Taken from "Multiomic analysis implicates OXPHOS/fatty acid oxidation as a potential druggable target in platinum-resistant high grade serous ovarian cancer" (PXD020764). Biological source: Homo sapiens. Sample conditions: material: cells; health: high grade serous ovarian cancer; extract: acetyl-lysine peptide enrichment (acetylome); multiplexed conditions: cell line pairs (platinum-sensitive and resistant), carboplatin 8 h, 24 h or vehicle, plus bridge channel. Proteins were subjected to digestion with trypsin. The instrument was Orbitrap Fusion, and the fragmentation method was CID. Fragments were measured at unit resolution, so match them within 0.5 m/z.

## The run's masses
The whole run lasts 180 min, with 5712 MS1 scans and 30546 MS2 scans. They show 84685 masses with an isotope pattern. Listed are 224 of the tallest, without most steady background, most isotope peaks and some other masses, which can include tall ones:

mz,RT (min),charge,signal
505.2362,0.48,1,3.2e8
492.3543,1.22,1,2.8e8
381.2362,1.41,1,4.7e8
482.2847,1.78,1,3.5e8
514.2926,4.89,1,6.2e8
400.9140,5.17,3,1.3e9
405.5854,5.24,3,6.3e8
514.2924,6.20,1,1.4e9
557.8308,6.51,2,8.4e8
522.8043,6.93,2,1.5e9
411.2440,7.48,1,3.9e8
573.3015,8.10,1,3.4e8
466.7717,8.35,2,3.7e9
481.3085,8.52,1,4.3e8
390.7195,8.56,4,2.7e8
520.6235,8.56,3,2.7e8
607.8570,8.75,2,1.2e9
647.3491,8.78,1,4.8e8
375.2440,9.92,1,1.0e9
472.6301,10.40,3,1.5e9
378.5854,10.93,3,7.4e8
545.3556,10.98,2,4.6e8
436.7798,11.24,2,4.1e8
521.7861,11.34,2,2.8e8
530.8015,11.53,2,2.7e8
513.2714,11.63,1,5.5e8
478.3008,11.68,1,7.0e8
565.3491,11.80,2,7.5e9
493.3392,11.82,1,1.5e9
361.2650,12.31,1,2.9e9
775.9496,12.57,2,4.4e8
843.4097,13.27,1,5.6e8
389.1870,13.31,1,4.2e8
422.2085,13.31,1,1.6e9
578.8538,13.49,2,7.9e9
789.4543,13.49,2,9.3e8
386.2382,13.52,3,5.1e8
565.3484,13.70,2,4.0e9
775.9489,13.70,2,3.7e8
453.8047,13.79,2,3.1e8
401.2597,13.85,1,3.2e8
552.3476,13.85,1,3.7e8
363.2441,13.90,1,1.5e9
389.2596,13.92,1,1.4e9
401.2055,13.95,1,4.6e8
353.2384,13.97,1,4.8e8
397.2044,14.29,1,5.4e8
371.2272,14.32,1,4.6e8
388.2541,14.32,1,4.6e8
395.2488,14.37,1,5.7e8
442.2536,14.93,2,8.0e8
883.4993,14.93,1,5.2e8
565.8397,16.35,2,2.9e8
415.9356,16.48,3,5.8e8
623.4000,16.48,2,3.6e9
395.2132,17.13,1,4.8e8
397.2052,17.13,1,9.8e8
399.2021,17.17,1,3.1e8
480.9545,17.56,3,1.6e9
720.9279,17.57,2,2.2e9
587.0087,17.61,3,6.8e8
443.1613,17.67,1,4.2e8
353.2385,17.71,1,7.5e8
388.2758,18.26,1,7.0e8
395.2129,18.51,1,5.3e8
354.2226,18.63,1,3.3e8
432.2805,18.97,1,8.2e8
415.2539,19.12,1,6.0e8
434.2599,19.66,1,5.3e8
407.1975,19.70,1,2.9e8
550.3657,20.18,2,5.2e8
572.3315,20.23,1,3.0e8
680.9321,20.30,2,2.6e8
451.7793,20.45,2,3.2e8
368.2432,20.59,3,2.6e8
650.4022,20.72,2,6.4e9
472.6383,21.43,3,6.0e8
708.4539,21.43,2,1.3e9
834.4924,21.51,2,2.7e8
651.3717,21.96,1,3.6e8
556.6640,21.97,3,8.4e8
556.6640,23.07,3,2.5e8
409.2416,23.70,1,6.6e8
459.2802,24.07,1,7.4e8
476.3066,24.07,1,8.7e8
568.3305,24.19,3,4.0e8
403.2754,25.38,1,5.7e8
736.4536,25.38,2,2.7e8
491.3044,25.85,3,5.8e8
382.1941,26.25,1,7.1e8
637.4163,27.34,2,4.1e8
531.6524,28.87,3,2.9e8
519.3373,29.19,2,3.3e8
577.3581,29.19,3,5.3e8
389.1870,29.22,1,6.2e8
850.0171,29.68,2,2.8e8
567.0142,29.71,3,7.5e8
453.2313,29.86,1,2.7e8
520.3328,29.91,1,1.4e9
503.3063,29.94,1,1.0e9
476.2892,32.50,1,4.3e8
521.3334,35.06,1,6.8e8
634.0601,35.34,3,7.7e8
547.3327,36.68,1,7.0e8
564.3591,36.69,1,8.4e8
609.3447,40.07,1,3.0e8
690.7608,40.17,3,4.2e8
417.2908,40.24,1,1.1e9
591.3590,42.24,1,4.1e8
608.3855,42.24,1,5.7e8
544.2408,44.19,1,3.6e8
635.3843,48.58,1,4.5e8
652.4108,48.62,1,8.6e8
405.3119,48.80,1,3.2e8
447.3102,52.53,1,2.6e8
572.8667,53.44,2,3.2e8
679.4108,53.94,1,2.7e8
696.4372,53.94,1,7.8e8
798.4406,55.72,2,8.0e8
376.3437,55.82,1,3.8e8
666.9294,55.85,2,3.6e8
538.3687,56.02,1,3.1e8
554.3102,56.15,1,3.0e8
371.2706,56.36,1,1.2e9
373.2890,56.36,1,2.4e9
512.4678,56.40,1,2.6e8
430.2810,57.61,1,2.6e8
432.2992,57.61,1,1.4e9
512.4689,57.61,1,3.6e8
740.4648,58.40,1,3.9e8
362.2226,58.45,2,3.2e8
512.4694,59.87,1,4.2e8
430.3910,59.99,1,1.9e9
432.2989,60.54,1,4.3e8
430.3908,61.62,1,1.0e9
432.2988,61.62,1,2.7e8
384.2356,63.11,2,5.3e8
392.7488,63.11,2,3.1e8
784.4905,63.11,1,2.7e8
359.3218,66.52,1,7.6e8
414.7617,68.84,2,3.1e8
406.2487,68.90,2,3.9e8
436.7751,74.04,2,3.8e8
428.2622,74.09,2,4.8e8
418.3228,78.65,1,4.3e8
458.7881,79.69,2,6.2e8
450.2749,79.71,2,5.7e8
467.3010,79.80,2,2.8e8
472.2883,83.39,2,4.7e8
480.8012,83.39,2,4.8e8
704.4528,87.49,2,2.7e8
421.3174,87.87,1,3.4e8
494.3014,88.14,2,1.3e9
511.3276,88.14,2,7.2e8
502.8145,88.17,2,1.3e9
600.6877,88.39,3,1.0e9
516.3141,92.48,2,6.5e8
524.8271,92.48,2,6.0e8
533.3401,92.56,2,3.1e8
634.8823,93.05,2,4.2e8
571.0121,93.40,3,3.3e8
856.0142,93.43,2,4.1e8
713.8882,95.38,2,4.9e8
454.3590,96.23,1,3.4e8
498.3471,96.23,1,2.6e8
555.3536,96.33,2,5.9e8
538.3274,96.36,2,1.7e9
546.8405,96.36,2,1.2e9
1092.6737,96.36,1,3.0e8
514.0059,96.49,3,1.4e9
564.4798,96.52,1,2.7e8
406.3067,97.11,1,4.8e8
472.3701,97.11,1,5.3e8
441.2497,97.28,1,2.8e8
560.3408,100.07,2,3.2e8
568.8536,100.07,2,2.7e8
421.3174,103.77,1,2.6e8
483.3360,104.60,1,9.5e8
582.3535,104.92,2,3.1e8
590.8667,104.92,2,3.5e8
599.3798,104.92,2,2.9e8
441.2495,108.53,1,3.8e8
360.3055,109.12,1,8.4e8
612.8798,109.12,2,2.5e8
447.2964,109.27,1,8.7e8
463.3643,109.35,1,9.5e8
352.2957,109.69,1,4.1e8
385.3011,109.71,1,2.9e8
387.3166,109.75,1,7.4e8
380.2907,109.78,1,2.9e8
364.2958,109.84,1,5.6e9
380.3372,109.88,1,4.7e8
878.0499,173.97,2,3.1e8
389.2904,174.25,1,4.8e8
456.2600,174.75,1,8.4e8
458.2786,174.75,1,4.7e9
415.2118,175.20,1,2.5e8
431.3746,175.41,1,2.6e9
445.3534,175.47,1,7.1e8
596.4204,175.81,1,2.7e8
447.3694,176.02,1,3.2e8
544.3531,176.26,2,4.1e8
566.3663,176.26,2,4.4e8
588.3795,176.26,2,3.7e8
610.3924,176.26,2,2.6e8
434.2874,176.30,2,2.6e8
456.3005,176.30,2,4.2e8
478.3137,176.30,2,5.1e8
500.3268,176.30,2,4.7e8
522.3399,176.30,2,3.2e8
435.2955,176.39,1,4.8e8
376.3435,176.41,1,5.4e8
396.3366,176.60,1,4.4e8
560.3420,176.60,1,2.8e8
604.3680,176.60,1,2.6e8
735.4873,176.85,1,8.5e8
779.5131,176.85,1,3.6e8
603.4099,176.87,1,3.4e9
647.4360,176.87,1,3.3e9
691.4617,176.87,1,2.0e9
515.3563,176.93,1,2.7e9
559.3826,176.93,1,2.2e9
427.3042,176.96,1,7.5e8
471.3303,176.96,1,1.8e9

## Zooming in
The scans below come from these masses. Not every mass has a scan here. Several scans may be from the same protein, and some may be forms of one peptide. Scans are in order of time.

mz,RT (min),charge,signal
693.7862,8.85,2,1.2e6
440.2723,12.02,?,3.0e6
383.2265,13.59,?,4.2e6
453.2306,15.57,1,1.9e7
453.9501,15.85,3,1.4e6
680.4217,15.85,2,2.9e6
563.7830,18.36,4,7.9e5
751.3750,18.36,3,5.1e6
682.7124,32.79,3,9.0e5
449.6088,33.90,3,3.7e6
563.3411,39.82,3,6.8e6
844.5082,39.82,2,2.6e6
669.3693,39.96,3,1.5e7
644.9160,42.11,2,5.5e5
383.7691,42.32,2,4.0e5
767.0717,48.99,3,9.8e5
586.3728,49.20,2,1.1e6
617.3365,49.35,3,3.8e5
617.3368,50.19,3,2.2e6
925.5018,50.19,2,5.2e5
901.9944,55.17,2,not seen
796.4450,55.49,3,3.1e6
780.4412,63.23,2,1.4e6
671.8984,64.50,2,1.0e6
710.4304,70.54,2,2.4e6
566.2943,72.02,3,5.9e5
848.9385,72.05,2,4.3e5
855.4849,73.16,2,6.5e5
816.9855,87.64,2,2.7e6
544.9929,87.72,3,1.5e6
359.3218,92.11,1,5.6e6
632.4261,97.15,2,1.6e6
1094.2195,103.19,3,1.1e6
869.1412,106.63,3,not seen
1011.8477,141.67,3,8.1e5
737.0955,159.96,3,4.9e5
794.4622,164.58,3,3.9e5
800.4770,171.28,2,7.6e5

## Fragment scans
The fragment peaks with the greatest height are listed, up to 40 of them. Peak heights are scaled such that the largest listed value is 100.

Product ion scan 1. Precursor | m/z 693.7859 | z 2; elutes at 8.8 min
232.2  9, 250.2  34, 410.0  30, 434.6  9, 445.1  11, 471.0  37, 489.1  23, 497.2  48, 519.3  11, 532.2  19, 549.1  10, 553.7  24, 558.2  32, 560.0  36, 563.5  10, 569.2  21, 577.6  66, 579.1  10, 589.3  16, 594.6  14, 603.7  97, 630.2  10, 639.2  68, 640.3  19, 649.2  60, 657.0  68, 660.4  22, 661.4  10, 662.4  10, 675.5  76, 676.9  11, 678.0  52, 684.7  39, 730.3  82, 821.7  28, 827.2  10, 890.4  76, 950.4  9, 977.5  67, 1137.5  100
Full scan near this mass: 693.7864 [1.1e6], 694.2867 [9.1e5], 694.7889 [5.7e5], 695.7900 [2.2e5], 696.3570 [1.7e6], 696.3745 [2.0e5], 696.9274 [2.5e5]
Proposed peptide: [TMT6plex]-GASDK[Acetyl]C[Carbamidomethyl]SC[Carbamidomethyl]C[Carbamidomethyl]A
Reliability: secure
Source protein: Metallothionein-2 (MT2A, P02795)
What each peak is: 250.2: y2, 410.0: y3, 497.2: y4, 657.0: y5, 827.2: y6, 445.1: b3, 560.0: b4, 730.3: b5, 890.4: b6, 977.5: b7, 1137.5: b8, 569.2: b8^2, 649.2: b9^2, 232.2: y2-H2O, 532.2: a4, 684.7: precursor-H2O^2

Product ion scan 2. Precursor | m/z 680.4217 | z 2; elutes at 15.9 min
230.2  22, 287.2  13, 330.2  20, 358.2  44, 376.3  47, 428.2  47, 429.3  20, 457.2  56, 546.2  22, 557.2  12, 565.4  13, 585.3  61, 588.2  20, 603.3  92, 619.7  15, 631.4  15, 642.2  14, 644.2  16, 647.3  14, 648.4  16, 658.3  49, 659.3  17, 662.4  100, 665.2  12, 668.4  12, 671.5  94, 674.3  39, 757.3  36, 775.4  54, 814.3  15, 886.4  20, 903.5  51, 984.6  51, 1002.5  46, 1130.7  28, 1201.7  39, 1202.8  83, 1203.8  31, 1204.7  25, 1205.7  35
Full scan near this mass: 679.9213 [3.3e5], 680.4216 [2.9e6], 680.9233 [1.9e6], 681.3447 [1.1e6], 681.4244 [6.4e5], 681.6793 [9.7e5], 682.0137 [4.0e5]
Proposed peptide: [TMT6plex]-GAVQTAGK[Acetyl]K[TMT6plex]
Reliability: secure
Source protein: 28S rRNA (cytosine(4447)-C(5))-methyltransferase (NOP2, P46087)
What each peak is: 376.3: y1, 546.2: y2, 603.3: y3, 674.3: y4, 775.4: y5, 903.5: y6, 1002.5: y7, 287.2: b1, 358.2: b2, 457.2: b3, 585.3: b4, 757.3: b6, 814.3: b7, 984.6: b8, 886.4: y6-NH3, 668.4: b5-H2O, 330.2: a2, 557.2: a4, 671.5: precursor-H2O^2

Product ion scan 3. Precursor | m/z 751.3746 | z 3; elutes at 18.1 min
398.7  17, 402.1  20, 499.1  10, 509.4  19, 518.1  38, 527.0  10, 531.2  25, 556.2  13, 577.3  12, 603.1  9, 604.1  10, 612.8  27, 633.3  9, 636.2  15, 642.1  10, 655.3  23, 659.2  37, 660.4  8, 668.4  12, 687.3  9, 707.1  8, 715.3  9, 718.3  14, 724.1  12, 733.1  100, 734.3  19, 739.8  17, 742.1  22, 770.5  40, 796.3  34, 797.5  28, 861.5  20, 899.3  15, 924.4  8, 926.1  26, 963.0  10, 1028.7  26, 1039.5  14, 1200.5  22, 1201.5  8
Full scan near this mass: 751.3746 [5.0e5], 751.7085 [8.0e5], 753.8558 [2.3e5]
Proposed peptide: [TMT6plex]-VQVVDEEGDQQHQEGK[Acetyl]R
Reliability: secure
Source protein: Transcription factor Sp3 (SP3, Q02447)
What each peak is: 402.1: y3, 531.2: y4, 659.2: y5, 796.3: y6, 398.7: y6^2, 924.4: y7, 527.0: y8^2, 612.8: y10^2, 742.1: y12^2, 556.2: b3, 655.3: b4, 770.5: b5, 899.3: b6, 1200.5: b9, 861.5: b13^2, 926.1: b14^2, 1039.5: b16^2, 642.1: y16^3 or y5-NH3, 660.4: y5 iso1, 1201.5: b9 iso1

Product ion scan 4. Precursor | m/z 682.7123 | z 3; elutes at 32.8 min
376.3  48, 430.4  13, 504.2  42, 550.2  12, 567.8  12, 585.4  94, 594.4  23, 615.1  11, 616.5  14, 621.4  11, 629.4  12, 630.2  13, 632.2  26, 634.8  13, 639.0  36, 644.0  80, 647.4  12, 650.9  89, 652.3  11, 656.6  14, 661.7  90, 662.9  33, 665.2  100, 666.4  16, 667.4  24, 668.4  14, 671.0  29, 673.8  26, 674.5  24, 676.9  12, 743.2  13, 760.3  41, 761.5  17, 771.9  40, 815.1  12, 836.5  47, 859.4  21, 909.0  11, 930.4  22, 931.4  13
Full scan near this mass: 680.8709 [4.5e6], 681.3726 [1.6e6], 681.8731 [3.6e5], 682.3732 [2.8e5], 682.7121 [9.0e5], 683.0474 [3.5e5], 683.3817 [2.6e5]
Proposed peptide: [TMT6plex]-LADSDQASK[Acetyl]VQQQK[TMT6plex]
Reliability: secure
Source protein: Nuclear mitotic apparatus protein 1 (NUMA1, Q14980)
What each peak is: 376.3: y1, 504.2: y2, 632.2: y3, 760.3: y4, 930.4: b7, 644.0: b10^2, 771.9: b12^2, 430.4: y5^2 or b6^2, 585.4: b9-H2O^2 or y8-H2O^2, 594.4: y8^2 or b9^2, 859.4: y5 or b6, 676.9: precursor-H2O^3, 931.4: b7 iso1

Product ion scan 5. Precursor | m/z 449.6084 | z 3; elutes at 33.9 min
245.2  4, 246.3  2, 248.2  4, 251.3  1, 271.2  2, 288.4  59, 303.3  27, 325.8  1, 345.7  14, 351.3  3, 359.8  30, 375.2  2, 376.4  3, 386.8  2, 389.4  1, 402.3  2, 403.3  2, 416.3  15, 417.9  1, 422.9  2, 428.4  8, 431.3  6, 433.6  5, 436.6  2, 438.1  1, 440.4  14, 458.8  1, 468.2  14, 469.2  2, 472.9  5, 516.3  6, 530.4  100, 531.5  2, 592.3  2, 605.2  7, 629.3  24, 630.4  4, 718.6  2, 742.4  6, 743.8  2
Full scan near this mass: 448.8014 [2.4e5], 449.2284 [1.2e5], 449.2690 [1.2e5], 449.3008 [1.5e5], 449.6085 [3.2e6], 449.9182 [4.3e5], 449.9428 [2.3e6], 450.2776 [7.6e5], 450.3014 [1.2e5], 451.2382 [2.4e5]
Proposed peptide: [TMT6plex]-THHILIDLR
Reliability: secure
Source protein: Tumor-associated calcium signal transducer 2 (TACSTD2, P09758)
What each peak is: 403.3: y3, 516.3: y4, 629.3: y5, 742.4: y6, 440.4: y7^2, 468.2: b2, 605.2: b3, 303.3: b3^2, 359.8: b4^2, 416.3: b5^2, 472.9: b6^2, 530.4: b7^2, 431.3: y7-H2O^2, 469.2: b2 iso1, 630.4: y5 iso1

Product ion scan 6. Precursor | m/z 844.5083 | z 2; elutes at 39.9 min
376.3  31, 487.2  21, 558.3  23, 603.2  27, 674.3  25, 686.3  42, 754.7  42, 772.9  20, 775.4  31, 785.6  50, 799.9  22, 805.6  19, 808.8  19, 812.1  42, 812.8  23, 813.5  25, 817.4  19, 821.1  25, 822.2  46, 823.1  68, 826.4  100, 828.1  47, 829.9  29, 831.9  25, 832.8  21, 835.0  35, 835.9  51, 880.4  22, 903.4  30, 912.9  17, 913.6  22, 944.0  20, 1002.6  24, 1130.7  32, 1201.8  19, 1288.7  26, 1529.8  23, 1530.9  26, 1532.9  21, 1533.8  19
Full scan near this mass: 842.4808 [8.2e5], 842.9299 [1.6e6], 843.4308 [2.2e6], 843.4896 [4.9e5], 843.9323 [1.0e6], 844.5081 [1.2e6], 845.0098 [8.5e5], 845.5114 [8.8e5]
Relative to scan 2, the neutral mass is about 328.17 Da heavier. Shared peaks include that scan's y1, y3, y4, y5, y6 and y7. Moved by the same mass: scan 2's b2 to 686.3 (b6 here), b3 to 785.6 (b7 here), b4 to 913.6 (b8 here).
Proposed peptide: [TMT6plex]-GISAGAVQTAGK[Acetyl]K[TMT6plex]
Reliability: secure
Source protein: 28S rRNA (cytosine(4447)-C(5))-methyltransferase (NOP2, P46087)
What each peak is: 376.3: y1, 603.2: y3, 674.3: y4, 775.4: y5, 903.4: y6, 1002.6: y7, 1130.7: y9, 1201.8: y10, 1288.7: y11, 487.2: b3, 558.3: b4, 686.3: b6, 785.6: b7, 913.6: b8, 835.9: precursor-H2O^2

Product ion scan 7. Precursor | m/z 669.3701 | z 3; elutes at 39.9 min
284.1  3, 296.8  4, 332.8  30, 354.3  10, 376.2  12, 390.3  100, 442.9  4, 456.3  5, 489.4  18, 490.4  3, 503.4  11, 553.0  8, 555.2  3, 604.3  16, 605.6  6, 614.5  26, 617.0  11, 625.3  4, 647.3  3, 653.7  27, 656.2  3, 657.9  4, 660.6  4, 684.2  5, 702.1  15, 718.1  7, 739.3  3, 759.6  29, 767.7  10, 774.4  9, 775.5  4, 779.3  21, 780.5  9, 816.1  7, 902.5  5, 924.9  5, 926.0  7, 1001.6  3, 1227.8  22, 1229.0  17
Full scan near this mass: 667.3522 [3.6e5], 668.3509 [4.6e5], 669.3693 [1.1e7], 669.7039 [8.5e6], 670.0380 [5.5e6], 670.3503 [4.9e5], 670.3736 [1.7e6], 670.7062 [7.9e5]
Proposed peptide: [TMT6plex]-RYDDPEVQK[Acetyl]DIK[TMT6plex]
Reliability: secure
Source protein: Stress-70 protein, mitochondrial (HSPA9, P38646)
What each peak is: 376.2: y1, 489.4: y2, 604.3: y3, 774.4: y4, 902.5: y5, 1001.6: y6, 1227.8: y8, 614.5: y8^2, 332.8: b3^2, 779.3: b4, 390.3: b4^2, 503.4: b6^2, 553.0: b7^2, 617.0: b8^2, 702.1: b9^2, 759.6: b10^2, 816.1: b11^2, 647.3: b3-NH3, 490.4: y2 iso1, 775.5: y4 iso1, 780.5: b4 iso1, 1229.0: y8 iso1

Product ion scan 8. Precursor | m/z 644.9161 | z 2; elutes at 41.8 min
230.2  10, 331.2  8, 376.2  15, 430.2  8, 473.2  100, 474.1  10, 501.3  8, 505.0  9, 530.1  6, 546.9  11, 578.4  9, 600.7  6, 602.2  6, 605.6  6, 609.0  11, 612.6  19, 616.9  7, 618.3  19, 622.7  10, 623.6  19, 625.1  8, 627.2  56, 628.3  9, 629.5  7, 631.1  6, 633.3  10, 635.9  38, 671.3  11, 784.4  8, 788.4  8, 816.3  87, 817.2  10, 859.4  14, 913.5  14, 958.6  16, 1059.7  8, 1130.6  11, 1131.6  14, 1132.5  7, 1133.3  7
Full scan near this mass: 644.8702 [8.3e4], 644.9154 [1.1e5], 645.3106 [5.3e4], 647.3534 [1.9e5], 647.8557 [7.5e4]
Proposed peptide: [TMT6plex]-TVAK[Acetyl]LEK[TMT6plex]
Reliability: secure
Source protein: Tropomyosin alpha-4 chain (TPM4, P67936)
What each peak is: 376.2: y1, 618.3: y3, 788.4: y4, 859.4: y5, 958.6: y6, 331.2: b1, 430.2: b2, 501.3: b3, 671.3: b4, 784.4: b5, 913.5: b6, 473.2: a3, 635.9: precursor-H2O^2

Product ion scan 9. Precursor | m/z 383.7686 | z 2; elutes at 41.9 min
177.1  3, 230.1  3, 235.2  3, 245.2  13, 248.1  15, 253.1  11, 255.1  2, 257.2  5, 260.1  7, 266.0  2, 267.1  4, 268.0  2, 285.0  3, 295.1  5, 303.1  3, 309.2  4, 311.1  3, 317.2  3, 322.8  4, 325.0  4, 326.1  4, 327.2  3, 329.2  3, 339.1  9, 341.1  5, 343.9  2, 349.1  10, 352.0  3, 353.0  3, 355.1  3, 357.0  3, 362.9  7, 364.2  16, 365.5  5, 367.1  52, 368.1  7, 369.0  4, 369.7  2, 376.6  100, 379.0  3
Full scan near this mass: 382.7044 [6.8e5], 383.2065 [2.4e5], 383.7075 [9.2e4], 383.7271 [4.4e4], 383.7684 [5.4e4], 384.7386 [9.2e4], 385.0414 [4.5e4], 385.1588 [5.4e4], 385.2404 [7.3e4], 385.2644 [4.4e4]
Proposed peptide: unassigned

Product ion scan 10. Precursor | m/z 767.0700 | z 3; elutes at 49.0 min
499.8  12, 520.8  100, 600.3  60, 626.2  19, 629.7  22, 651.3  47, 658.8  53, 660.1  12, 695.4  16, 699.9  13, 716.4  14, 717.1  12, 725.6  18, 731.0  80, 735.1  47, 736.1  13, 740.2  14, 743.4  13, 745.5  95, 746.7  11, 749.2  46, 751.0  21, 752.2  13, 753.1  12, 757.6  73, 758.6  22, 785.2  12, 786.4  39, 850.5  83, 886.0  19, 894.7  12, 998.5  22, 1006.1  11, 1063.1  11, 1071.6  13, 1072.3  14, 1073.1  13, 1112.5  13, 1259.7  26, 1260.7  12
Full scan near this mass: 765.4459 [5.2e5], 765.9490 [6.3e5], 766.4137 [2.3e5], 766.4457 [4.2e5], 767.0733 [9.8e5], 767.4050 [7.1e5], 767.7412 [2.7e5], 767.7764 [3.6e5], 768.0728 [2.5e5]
Proposed peptide: [TMT6plex]-GTVRPANDFNPDADAK[Acetyl]ALR
Reliability: secure
Source protein: Annexin A6 (ANXA6, P08133)
What each peak is: 600.3: y5, 786.4: y7, 998.5: y9, 499.8: y9^2, 1112.5: y10, 1259.7: y11, 651.3: b10^2, 699.9: b11^2, 757.6: b12^2, 850.5: b14^2, 886.0: b15^2, 1063.1: b18^2, 520.8: b8^2 or y14^3, 1260.7: y11 iso1

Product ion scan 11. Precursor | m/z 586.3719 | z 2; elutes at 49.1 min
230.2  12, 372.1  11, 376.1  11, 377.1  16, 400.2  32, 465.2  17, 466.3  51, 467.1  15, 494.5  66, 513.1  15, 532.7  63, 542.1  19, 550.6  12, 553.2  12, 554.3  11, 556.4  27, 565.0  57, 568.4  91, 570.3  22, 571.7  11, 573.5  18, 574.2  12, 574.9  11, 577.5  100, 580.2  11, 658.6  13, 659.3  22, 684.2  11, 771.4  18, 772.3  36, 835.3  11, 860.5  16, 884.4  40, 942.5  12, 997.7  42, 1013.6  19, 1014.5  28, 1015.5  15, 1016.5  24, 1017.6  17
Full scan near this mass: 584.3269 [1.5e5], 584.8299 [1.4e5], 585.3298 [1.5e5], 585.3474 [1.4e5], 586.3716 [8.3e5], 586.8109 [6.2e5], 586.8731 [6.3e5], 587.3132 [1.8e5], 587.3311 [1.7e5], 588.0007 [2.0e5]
Proposed peptide: [TMT6plex]-K[Acetyl]LGNSLLR
Reliability: secure
Source protein: Nuclear mitotic apparatus protein 1 (NUMA1, Q14980)
What each peak is: 659.3: y6, 772.3: y7, 400.2: b1, 513.1: b2, 570.3: b3, 771.4: b5, 884.4: b6, 997.7: b7, 553.2: b3-NH3, 372.1: a1, 577.5: precursor-H2O^2

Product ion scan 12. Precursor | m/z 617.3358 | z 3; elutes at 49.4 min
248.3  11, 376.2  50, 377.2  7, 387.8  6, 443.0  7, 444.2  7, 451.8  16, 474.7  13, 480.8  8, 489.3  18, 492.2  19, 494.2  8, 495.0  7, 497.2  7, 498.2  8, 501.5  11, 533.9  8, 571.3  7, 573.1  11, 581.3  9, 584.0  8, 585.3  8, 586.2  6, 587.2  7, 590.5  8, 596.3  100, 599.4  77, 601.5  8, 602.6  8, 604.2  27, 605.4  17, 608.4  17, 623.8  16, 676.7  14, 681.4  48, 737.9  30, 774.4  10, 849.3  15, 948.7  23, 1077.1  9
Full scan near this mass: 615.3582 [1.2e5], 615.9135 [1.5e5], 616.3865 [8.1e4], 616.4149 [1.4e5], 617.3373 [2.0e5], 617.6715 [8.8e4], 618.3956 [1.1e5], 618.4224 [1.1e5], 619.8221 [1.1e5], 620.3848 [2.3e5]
Against scan 7, the neutral mass is about 156.10 Da lighter. Shared peaks include that scan's y1, y2, y3 and y4. Moved by the same mass, divided by the ion's charge: that scan's b7^2 to 474.7 (b6^2 here), b9^2 to 623.8 (b8^2 here), b10^2 to 681.4 (b9^2 here), b11^2 to 737.9 (b10^2 here).
Proposed peptide: [TMT6plex]-YDDPEVQK[Acetyl]DIK[TMT6plex]
Reliability: secure
Source protein: Stress-70 protein, mitochondrial (HSPA9, P38646)
What each peak is: 376.2: y1, 489.3: y2, 604.2: y3, 774.4: y4, 387.8: y4^2, 451.8: y5^2, 501.5: y6^2, 849.3: b5, 474.7: b6^2, 623.8: b8^2, 681.4: b9^2, 737.9: b10^2, 587.2: y3-NH3, 443.0: y5-H2O^2, 492.2: y6-H2O^2, 377.2: y1 iso1

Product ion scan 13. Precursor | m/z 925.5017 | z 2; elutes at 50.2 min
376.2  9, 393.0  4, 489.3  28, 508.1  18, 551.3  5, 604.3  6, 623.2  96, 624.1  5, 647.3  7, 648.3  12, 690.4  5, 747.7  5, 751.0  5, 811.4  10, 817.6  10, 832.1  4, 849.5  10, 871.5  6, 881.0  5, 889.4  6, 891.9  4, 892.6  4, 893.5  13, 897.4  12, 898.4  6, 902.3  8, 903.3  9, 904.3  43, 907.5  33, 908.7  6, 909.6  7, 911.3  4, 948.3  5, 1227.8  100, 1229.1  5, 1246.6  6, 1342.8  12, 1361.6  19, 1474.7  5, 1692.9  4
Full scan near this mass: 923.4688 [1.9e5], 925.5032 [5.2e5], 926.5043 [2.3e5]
The same neutral mass as scan 12, at another charge. Shared peaks include that scan's b5, y1, y2 and y3.
Proposed peptide: [TMT6plex]-YDDPEVQK[Acetyl]DIK[TMT6plex]
Reliability: secure
Source protein: Stress-70 protein, mitochondrial (HSPA9, P38646)
What each peak is: 376.2: y1, 489.3: y2, 604.3: y3, 902.3: y5, 1227.8: y8, 1342.8: y9, 393.0: b1, 508.1: b2, 623.2: b3, 849.5: b5, 948.3: b6, 1246.6: b8, 1361.6: b9, 1474.7: b10, 624.1: b3 iso1

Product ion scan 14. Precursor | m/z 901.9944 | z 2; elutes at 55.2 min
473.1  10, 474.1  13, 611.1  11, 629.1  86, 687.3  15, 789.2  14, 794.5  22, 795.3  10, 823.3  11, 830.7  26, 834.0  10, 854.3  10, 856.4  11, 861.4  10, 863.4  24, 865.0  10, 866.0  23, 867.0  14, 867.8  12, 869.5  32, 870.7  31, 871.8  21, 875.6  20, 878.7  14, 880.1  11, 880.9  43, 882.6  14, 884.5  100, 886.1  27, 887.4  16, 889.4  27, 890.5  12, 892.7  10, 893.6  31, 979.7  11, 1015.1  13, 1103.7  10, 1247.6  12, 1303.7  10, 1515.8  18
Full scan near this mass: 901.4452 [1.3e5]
Proposed peptide: [TMT6plex]-GTITVSAQELK[Acetyl]DNR
Reliability: uncertain
Could also be: [TMT6plex]-AEISGVQGSETQVLR (outside chance)
Different peptides fit this precursor.
Source protein: Copine-1 (CPNE1, Q99829), if the peptide is right
What each peak is (best match): 687.3: y5, 473.1: y7^2 or a3

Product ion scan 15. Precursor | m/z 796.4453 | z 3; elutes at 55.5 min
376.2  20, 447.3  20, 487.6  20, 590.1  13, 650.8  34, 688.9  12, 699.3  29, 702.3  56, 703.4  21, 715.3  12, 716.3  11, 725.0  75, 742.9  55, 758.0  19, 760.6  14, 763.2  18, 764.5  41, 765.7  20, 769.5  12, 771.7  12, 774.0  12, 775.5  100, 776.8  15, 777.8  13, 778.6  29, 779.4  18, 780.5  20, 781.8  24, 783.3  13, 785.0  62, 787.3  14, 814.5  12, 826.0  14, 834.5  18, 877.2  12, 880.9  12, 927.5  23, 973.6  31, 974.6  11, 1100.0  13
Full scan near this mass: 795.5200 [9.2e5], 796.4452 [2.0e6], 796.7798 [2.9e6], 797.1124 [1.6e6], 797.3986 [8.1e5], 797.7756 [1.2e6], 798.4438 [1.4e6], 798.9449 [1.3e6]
Proposed peptide: [TMT6plex]-VTDK[Acetyl]VLTANSNPSSPSAAK[TMT6plex]
Reliability: secure
Source protein: MRG/MORF4L-binding protein (MRGBP, Q9NV56)
What each peak is: 376.2: y1, 447.3: y2, 702.3: y5, 973.6: y8, 787.3: y14^2, 715.3: b4, 814.5: b5, 927.5: b6, 650.8: b10^2, 834.5: b14-H2O^2, 703.4: y5 iso1, 974.6: y8 iso1

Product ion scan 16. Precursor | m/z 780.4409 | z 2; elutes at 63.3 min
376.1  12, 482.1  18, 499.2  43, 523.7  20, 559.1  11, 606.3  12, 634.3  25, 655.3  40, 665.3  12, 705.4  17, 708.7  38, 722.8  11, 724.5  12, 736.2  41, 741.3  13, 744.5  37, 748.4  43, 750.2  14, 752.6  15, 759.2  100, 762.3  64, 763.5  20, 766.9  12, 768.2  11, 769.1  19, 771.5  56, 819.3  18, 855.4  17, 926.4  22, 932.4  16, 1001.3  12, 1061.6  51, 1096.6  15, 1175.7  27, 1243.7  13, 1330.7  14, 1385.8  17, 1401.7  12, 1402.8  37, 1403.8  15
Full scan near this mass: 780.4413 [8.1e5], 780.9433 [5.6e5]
Proposed peptide: [TMT6plex]-SFK[Acetyl]ANLENPIR
Reliability: secure
Source protein: Pyruvate dehydrogenase protein X component, mitochondrial (PDHX, O00330)
What each peak is: 499.2: y4, 741.3: y6, 855.4: y7, 926.4: y8, 1096.6: y9, 1243.7: y10, 634.3: b3, 705.4: b4, 819.3: b5, 932.4: b6, 1061.6: b7, 1175.7: b8, 1385.8: b10, 482.1: y4-NH3, 606.3: a3, 771.5: precursor-H2O^2

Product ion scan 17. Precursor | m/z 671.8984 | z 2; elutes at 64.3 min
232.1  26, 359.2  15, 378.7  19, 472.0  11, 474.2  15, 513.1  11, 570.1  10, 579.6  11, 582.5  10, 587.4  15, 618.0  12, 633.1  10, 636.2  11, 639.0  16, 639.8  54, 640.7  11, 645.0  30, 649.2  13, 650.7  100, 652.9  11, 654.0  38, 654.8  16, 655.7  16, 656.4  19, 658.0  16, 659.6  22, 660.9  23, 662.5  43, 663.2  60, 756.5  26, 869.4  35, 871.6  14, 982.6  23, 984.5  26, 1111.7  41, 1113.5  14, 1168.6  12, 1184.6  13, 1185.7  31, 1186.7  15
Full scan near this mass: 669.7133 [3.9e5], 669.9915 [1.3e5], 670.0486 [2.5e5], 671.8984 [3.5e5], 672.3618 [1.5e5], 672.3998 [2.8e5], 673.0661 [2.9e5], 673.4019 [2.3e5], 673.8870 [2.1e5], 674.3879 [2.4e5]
Proposed peptide: [TMT6plex]-ELNK[Acetyl]ILEGR
Reliability: secure
Source protein: Dihydrolipoyllysine-residue acetyltransferase component of pyruvate dehydrogenase complex, mitochondrial (DLAT, P10515)
What each peak is: 232.1: y2, 474.2: y4, 587.4: y5, 871.6: y7, 984.5: y8, 359.2: b1, 756.5: b4, 378.7: b4^2, 869.4: b5, 982.6: b6, 1111.7: b7, 1168.6: b8, 663.2: precursor-H2O^2

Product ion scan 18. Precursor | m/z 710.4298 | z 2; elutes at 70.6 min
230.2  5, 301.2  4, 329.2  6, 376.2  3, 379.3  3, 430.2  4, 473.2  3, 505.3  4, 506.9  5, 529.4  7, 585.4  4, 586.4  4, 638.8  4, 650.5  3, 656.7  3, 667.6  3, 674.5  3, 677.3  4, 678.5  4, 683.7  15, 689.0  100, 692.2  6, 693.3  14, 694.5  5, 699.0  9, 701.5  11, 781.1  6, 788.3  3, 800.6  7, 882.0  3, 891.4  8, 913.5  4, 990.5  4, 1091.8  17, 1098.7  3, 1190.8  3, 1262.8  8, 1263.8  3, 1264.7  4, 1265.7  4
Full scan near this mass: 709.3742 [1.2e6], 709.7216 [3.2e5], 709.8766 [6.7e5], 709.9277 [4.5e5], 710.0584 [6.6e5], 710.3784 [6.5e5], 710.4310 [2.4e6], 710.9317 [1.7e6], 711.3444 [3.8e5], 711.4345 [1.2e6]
Proposed peptide: [TMT6plex]-VTVTK[Acetyl]LGQFR
Reliability: secure
Source protein: DNA repair protein XRCC1 (XRCC1, P18887)
What each peak is: 891.4: y7, 990.5: y8, 1091.8: y9, 329.2: b1, 430.2: b2, 529.4: b3, 800.6: b5, 913.5: b6, 1098.7: b8, 301.2: a1, 701.5: precursor-H2O^2

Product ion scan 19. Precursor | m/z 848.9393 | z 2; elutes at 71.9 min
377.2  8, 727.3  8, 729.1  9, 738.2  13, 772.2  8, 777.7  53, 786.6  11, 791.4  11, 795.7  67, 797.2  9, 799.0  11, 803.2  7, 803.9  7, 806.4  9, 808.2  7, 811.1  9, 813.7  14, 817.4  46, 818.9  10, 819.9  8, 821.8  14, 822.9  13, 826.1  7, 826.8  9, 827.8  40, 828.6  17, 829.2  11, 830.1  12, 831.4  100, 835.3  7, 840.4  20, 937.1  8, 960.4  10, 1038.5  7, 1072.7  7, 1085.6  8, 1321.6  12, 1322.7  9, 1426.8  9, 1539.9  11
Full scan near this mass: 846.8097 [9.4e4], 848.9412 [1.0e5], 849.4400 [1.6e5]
Proposed peptide: [TMT6plex]-FTFIEK[Acetyl]C[Carbamidomethyl]NNPR
Reliability: probable
Source protein: T-complex protein 1 subunit zeta (CCT6A, P40227)
What each peak is: 830.1: y6, 1072.7: y8, 377.2: b1, 738.2: b4

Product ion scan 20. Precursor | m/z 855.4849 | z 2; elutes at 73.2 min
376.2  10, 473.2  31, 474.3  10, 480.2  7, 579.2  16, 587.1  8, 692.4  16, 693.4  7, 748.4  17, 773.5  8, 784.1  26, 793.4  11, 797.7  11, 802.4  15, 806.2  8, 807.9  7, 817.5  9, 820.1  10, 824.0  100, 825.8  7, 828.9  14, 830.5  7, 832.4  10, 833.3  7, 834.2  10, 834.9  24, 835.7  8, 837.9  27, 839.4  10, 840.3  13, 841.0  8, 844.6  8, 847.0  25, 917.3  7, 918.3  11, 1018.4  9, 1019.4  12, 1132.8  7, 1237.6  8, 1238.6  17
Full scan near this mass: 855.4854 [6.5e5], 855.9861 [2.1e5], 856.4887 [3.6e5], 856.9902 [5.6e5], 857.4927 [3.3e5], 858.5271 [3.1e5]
Proposed peptide: [TMT6plex]-SYVITGSWNPK[TMT6plex]
Reliability: secure
Source protein: Rab GTPase-activating protein 1 (RABGAP1, Q9Y3P9)
What each peak is: 376.2: y1, 473.2: y2, 587.1: y3, 773.5: y4, 917.3: y6, 1018.4: y7, 480.2: b2, 579.2: b3, 692.4: b4, 793.4: b5, 1237.6: b9, 832.4: b6-H2O, 474.3: y2 iso1, 693.4: b4 iso1

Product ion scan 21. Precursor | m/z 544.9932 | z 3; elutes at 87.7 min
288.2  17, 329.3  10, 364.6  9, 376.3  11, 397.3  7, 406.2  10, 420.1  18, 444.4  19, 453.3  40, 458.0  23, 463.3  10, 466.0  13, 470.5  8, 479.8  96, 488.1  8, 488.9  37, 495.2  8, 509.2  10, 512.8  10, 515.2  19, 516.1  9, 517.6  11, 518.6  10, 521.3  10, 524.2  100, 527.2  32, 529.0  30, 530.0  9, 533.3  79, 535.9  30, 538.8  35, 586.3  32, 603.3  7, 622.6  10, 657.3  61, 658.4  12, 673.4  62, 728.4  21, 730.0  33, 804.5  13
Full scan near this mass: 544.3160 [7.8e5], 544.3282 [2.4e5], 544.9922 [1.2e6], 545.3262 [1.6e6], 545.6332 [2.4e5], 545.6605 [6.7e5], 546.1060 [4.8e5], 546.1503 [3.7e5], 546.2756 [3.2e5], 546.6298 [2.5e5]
Proposed peptide: [TMT6plex]-LLFSNTAAQK[Acetyl]LR
Reliability: secure
Source protein: Paired amphipathic helix protein Sin3a (SIN3A, Q96ST3)
What each peak is: 288.2: y2, 458.0: y3, 586.3: y4, 657.3: y5, 329.3: y5^2, 728.4: y6, 364.6: y6^2, 603.3: b3, 804.5: b5, 453.3: b6^2, 488.9: b7^2, 524.2: b8^2, 673.4: b10^2, 730.0: b11^2, 444.4: b6-H2O^2, 479.8: b7-H2O^2, 658.4: y5 iso1

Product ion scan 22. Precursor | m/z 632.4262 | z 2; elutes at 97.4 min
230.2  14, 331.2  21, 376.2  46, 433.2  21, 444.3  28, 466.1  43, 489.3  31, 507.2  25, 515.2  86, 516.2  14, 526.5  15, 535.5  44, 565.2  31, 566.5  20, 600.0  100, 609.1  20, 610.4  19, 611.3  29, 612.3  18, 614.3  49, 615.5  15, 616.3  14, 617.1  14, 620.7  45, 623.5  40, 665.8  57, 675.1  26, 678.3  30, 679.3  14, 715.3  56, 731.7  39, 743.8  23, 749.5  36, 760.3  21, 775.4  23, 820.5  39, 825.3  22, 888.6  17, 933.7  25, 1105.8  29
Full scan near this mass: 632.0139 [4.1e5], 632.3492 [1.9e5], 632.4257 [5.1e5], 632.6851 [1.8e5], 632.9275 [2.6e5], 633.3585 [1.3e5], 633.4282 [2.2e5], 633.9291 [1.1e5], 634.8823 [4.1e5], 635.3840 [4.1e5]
Proposed peptide: [TMT6plex]-TIAFLLK[TMT6plex]
Reliability: probable
Source protein: Mirror-image polydactyly gene 1 protein (MIPOL1, Q8TD10)
What each peak is: 376.2: y1, 489.3: y2, 749.5: y4, 820.5: y5, 933.7: y6, 331.2: b1, 444.3: b2, 515.2: b3, 775.4: b5, 888.6: b6, 623.5: precursor-H2O^2, 516.2: b3 iso1

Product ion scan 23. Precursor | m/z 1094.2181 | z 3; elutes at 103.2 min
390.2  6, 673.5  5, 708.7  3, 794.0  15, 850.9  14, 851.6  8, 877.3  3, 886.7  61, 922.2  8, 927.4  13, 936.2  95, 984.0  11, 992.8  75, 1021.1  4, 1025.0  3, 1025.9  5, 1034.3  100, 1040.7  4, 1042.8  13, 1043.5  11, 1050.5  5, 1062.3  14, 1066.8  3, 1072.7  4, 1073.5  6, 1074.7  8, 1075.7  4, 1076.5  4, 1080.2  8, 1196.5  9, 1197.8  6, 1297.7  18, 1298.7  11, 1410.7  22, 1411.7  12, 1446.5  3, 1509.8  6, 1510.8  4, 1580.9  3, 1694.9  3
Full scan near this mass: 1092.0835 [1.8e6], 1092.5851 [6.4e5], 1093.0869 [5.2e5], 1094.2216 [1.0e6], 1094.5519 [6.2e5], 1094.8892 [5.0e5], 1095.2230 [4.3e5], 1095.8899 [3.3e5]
Proposed peptide: [TMT6plex]-ETAENYLGHTAK[Acetyl]NAVITVPAYFNDSQR
Reliability: probable
Source protein: Stress-70 protein, mitochondrial (HSPA9, P38646)
What each peak is: 390.2: y3, 1196.5: y10, 1297.7: y11, 1410.7: y12, 1509.8: y13, 1580.9: y14, 1694.9: y15, 1050.5: b7, 673.5: b10^2, 708.7: b11^2, 794.0: b12^2, 850.9: b13^2, 886.7: b14^2, 936.2: b15^2, 992.8: b16^2, 1042.8: b17^2, 1446.5: b24^2, 1034.3: b17-H2O^2, 927.4: b15-H2O^2 or b15-NH3^2, 984.0: b16-H2O^2 or b16-NH3^2, 1298.7: y11 iso1, 1411.7: y12 iso1, 1510.8: y13 iso1

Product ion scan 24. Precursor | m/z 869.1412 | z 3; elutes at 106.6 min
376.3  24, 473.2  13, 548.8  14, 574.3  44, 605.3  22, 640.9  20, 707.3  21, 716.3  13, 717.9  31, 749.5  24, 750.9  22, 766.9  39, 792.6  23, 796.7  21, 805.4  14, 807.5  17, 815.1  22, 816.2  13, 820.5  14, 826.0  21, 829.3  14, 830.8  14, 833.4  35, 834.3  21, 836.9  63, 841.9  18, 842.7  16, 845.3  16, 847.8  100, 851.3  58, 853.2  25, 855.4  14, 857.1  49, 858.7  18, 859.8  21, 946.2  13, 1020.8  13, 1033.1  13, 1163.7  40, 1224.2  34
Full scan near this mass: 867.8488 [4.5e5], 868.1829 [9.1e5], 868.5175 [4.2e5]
Proposed peptide: [TMT6plex]-VINEPTAAALAYGLDK[Acetyl]SEDK[TMT6plex]
Reliability: uncertain
Source protein: Stress-70 protein, mitochondrial (HSPA9, P38646), if the peptide is right
What each peak is: 376.3: y1, 707.3: y4, 605.3: b10^2, 640.9: b11^2, 750.9: b13^2, 807.5: b14^2, 853.2: y14-H2O^2

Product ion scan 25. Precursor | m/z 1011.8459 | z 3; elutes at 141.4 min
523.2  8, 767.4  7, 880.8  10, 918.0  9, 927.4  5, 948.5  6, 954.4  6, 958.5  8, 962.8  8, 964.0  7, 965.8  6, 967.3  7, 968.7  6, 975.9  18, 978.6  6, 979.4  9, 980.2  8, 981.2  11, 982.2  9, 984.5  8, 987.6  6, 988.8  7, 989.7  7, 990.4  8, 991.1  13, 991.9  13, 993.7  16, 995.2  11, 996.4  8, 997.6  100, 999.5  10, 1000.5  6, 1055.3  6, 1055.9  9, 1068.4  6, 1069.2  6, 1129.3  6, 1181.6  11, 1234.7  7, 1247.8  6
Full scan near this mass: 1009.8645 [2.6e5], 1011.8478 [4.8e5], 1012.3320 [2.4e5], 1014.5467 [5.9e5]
Proposed peptide: [TMT6plex]-AVEEK[Acetyl]IEWLESHQ[Deamidated]DADIEDFK[TMT6plex] at M+1
Reliability: outside chance
Could also be: [TMT6plex]-AVEEK[Acetyl]IEWLESHQDADIEDFK[TMT6plex] at M+2 (outside chance)
The 1 Da shift has two readings: isotope or deamidation.
Source protein: Endoplasmic reticulum chaperone BiP (HSPA5, P11021), if the peptide is right
What each peak is (best match): 523.2: y2, 767.4: y4, 1181.6: y8

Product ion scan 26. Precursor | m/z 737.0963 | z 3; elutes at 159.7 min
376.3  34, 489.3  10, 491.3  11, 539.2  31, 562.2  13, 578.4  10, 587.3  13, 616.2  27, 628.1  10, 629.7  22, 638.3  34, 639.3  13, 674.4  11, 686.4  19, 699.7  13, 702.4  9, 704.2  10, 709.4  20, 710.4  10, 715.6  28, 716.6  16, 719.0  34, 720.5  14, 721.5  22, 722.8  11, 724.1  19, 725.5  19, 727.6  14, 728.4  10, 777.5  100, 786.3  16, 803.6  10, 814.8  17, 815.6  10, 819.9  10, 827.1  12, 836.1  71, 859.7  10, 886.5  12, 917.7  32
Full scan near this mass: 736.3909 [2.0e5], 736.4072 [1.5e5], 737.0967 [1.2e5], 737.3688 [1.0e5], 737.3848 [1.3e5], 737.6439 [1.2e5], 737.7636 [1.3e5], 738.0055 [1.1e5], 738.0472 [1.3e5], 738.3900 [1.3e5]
Proposed peptide: [TMT6plex]-TDSEIALLEGLTVVYK[TMT6plex]
Reliability: uncertain
Source protein: Coatomer subunit zeta-1 (COPZ1, P61923), if the peptide is right
What each peak is: 376.3: y1, 539.2: y2, 638.3: y3, 629.7: b10^2, 686.4: b11^2, 786.3: b13^2, 836.1: b14^2, 917.7: b15^2, 777.5: b13-H2O^2, 827.1: b14-H2O^2, 639.3: y3 iso1

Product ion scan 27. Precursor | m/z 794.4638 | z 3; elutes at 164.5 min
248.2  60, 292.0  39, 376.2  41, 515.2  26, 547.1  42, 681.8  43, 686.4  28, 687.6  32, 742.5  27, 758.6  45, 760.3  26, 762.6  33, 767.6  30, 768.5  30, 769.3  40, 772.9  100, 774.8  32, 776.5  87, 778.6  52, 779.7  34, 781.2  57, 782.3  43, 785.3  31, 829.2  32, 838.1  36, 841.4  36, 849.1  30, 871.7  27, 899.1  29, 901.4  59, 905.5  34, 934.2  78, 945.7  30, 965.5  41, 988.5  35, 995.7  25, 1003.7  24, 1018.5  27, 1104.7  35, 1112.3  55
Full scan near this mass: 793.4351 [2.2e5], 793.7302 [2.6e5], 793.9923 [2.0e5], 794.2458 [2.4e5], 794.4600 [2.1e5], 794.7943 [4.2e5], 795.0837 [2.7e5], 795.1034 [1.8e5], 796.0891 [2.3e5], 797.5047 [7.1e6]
Proposed peptide: [TMT6plex]-LGDLNYLIYVFPDRPK[TMT6plex]
Reliability: probable
Source protein: Signal transducer and activator of transcription 5B (STAT5B, P51692)
What each peak is: 376.2: y1, 841.4: y5, 988.5: y6, 934.2: y13^2, 515.2: b3, 742.5: b5, 905.5: b6, 1018.5: b7, 1003.7: b15^2

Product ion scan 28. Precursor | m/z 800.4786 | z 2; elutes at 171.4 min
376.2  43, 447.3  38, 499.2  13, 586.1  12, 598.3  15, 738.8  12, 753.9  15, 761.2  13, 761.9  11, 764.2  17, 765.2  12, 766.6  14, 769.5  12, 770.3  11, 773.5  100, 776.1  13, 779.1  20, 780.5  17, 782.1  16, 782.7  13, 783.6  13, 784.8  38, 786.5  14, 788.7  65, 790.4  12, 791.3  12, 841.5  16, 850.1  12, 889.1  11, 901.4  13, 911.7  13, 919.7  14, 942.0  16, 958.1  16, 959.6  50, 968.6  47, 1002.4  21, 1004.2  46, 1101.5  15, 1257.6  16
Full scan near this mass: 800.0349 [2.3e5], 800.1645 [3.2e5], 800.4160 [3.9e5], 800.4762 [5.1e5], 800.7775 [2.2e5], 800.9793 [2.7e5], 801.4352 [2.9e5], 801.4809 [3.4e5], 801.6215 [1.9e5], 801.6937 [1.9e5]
Proposed peptide: [TMT6plex]-LGVVYFLQYIR
Reliability: uncertain
Source protein: Protein sel-1 homolog 1 (SEL1L, Q9UBV2), if the peptide is right
What each peak is: 1002.4: y7, 1101.5: y8, 1257.6: y10, 499.2: b3, 598.3: b4, 761.2: b5, 791.3: precursor-H2O^2

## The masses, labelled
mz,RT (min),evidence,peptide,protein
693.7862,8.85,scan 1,[TMT6plex]-GASDK[Acetyl]C[Carbamidomethyl]SC[Carbamidomethyl]C[Carbamidomethyl]A,MT2A
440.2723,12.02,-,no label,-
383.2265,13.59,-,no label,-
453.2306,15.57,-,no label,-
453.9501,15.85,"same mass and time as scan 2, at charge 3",[TMT6plex]-GAVQTAGK[Acetyl]K[TMT6plex],NOP2
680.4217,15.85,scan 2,[TMT6plex]-GAVQTAGK[Acetyl]K[TMT6plex],NOP2
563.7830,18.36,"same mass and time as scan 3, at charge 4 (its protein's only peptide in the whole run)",[TMT6plex]-VQVVDEEGDQQHQEGK[Acetyl]R,SP3 (rests on one peptide)
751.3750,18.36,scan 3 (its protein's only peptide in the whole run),[TMT6plex]-VQVVDEEGDQQHQEGK[Acetyl]R,SP3 (rests on one peptide)
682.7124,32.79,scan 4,[TMT6plex]-LADSDQASK[Acetyl]VQQQK[TMT6plex],NUMA1
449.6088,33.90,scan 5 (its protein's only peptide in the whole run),[TMT6plex]-THHILIDLR,TACSTD2 (rests on one peptide)
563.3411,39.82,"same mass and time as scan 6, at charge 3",[TMT6plex]-GISAGAVQTAGK[Acetyl]K[TMT6plex],NOP2
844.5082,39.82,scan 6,[TMT6plex]-GISAGAVQTAGK[Acetyl]K[TMT6plex],NOP2
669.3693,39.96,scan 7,[TMT6plex]-RYDDPEVQK[Acetyl]DIK[TMT6plex],HSPA9
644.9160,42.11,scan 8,[TMT6plex]-TVAK[Acetyl]LEK[TMT6plex],TPM4
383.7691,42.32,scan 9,no label,-
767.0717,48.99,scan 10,[TMT6plex]-GTVRPANDFNPDADAK[Acetyl]ALR,ANXA6
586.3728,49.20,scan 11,[TMT6plex]-K[Acetyl]LGNSLLR,NUMA1
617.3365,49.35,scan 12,[TMT6plex]-YDDPEVQK[Acetyl]DIK[TMT6plex],HSPA9
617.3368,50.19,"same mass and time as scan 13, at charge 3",[TMT6plex]-YDDPEVQK[Acetyl]DIK[TMT6plex],HSPA9
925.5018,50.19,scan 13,[TMT6plex]-YDDPEVQK[Acetyl]DIK[TMT6plex],HSPA9
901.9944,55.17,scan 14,[TMT6plex]-GTITVSAQELK[Acetyl]DNR (uncertain),"CPNE1, if the peptide is right"
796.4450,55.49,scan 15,[TMT6plex]-VTDK[Acetyl]VLTANSNPSSPSAAK[TMT6plex],MRGBP
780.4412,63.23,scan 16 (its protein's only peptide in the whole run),[TMT6plex]-SFK[Acetyl]ANLENPIR,PDHX (rests on one peptide)
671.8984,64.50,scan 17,[TMT6plex]-ELNK[Acetyl]ILEGR,DLAT
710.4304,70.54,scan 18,[TMT6plex]-VTVTK[Acetyl]LGQFR,XRCC1
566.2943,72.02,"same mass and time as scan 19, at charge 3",[TMT6plex]-FTFIEK[Acetyl]C[Carbamidomethyl]NNPR,CCT6A
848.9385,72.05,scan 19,[TMT6plex]-FTFIEK[Acetyl]C[Carbamidomethyl]NNPR,CCT6A
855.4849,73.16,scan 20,[TMT6plex]-SYVITGSWNPK[TMT6plex],RABGAP1
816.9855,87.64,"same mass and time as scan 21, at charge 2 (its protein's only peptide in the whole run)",[TMT6plex]-LLFSNTAAQK[Acetyl]LR,SIN3A (rests on one peptide)
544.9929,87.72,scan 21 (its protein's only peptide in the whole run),[TMT6plex]-LLFSNTAAQK[Acetyl]LR,SIN3A (rests on one peptide)
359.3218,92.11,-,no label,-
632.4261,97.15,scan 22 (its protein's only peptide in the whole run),[TMT6plex]-TIAFLLK[TMT6plex],MIPOL1 (rests on one peptide)
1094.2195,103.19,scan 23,[TMT6plex]-ETAENYLGHTAK[Acetyl]NAVITVPAYFNDSQR,HSPA9
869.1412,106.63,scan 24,[TMT6plex]-VINEPTAAALAYGLDK[Acetyl]SEDK[TMT6plex] (uncertain),"HSPA9, if the peptide is right"
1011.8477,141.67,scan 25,[TMT6plex]-AVEEK[Acetyl]IEWLESHQ[Deamidated]DADIEDFK[TMT6plex] at M+1 (only a guess),"HSPA5, if the peptide is right"
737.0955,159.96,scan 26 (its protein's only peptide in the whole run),[TMT6plex]-TDSEIALLEGLTVVYK[TMT6plex] (uncertain),"COPZ1, if the peptide is right (rests on one peptide)"
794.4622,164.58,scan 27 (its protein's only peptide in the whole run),[TMT6plex]-LGDLNYLIYVFPDRPK[TMT6plex],STAT5B (rests on one peptide)
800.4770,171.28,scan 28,[TMT6plex]-LGVVYFLQYIR (uncertain),"SEL1L, if the peptide is right"

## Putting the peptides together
- Scans 2 and 6: 2 peptides of 28S rRNA (cytosine(4447)-C(5))-methyltransferase (NOP2, P46087). These scans cover residues 80-92 of its 812 residues.
- Scans 4 and 11: 2 peptides of Nuclear mitotic apparatus protein 1 (NUMA1, Q14980). These scans cover residues 1558-1571 and 2058-2065 of its 2115 residues.
- Scans 7, 12, 13 and 23: 3 peptides of Stress-70 protein, mitochondrial (HSPA9, P38646). These scans cover residues 127-138 and 176-202 of its 679 residues. Scan 24 may belong here too.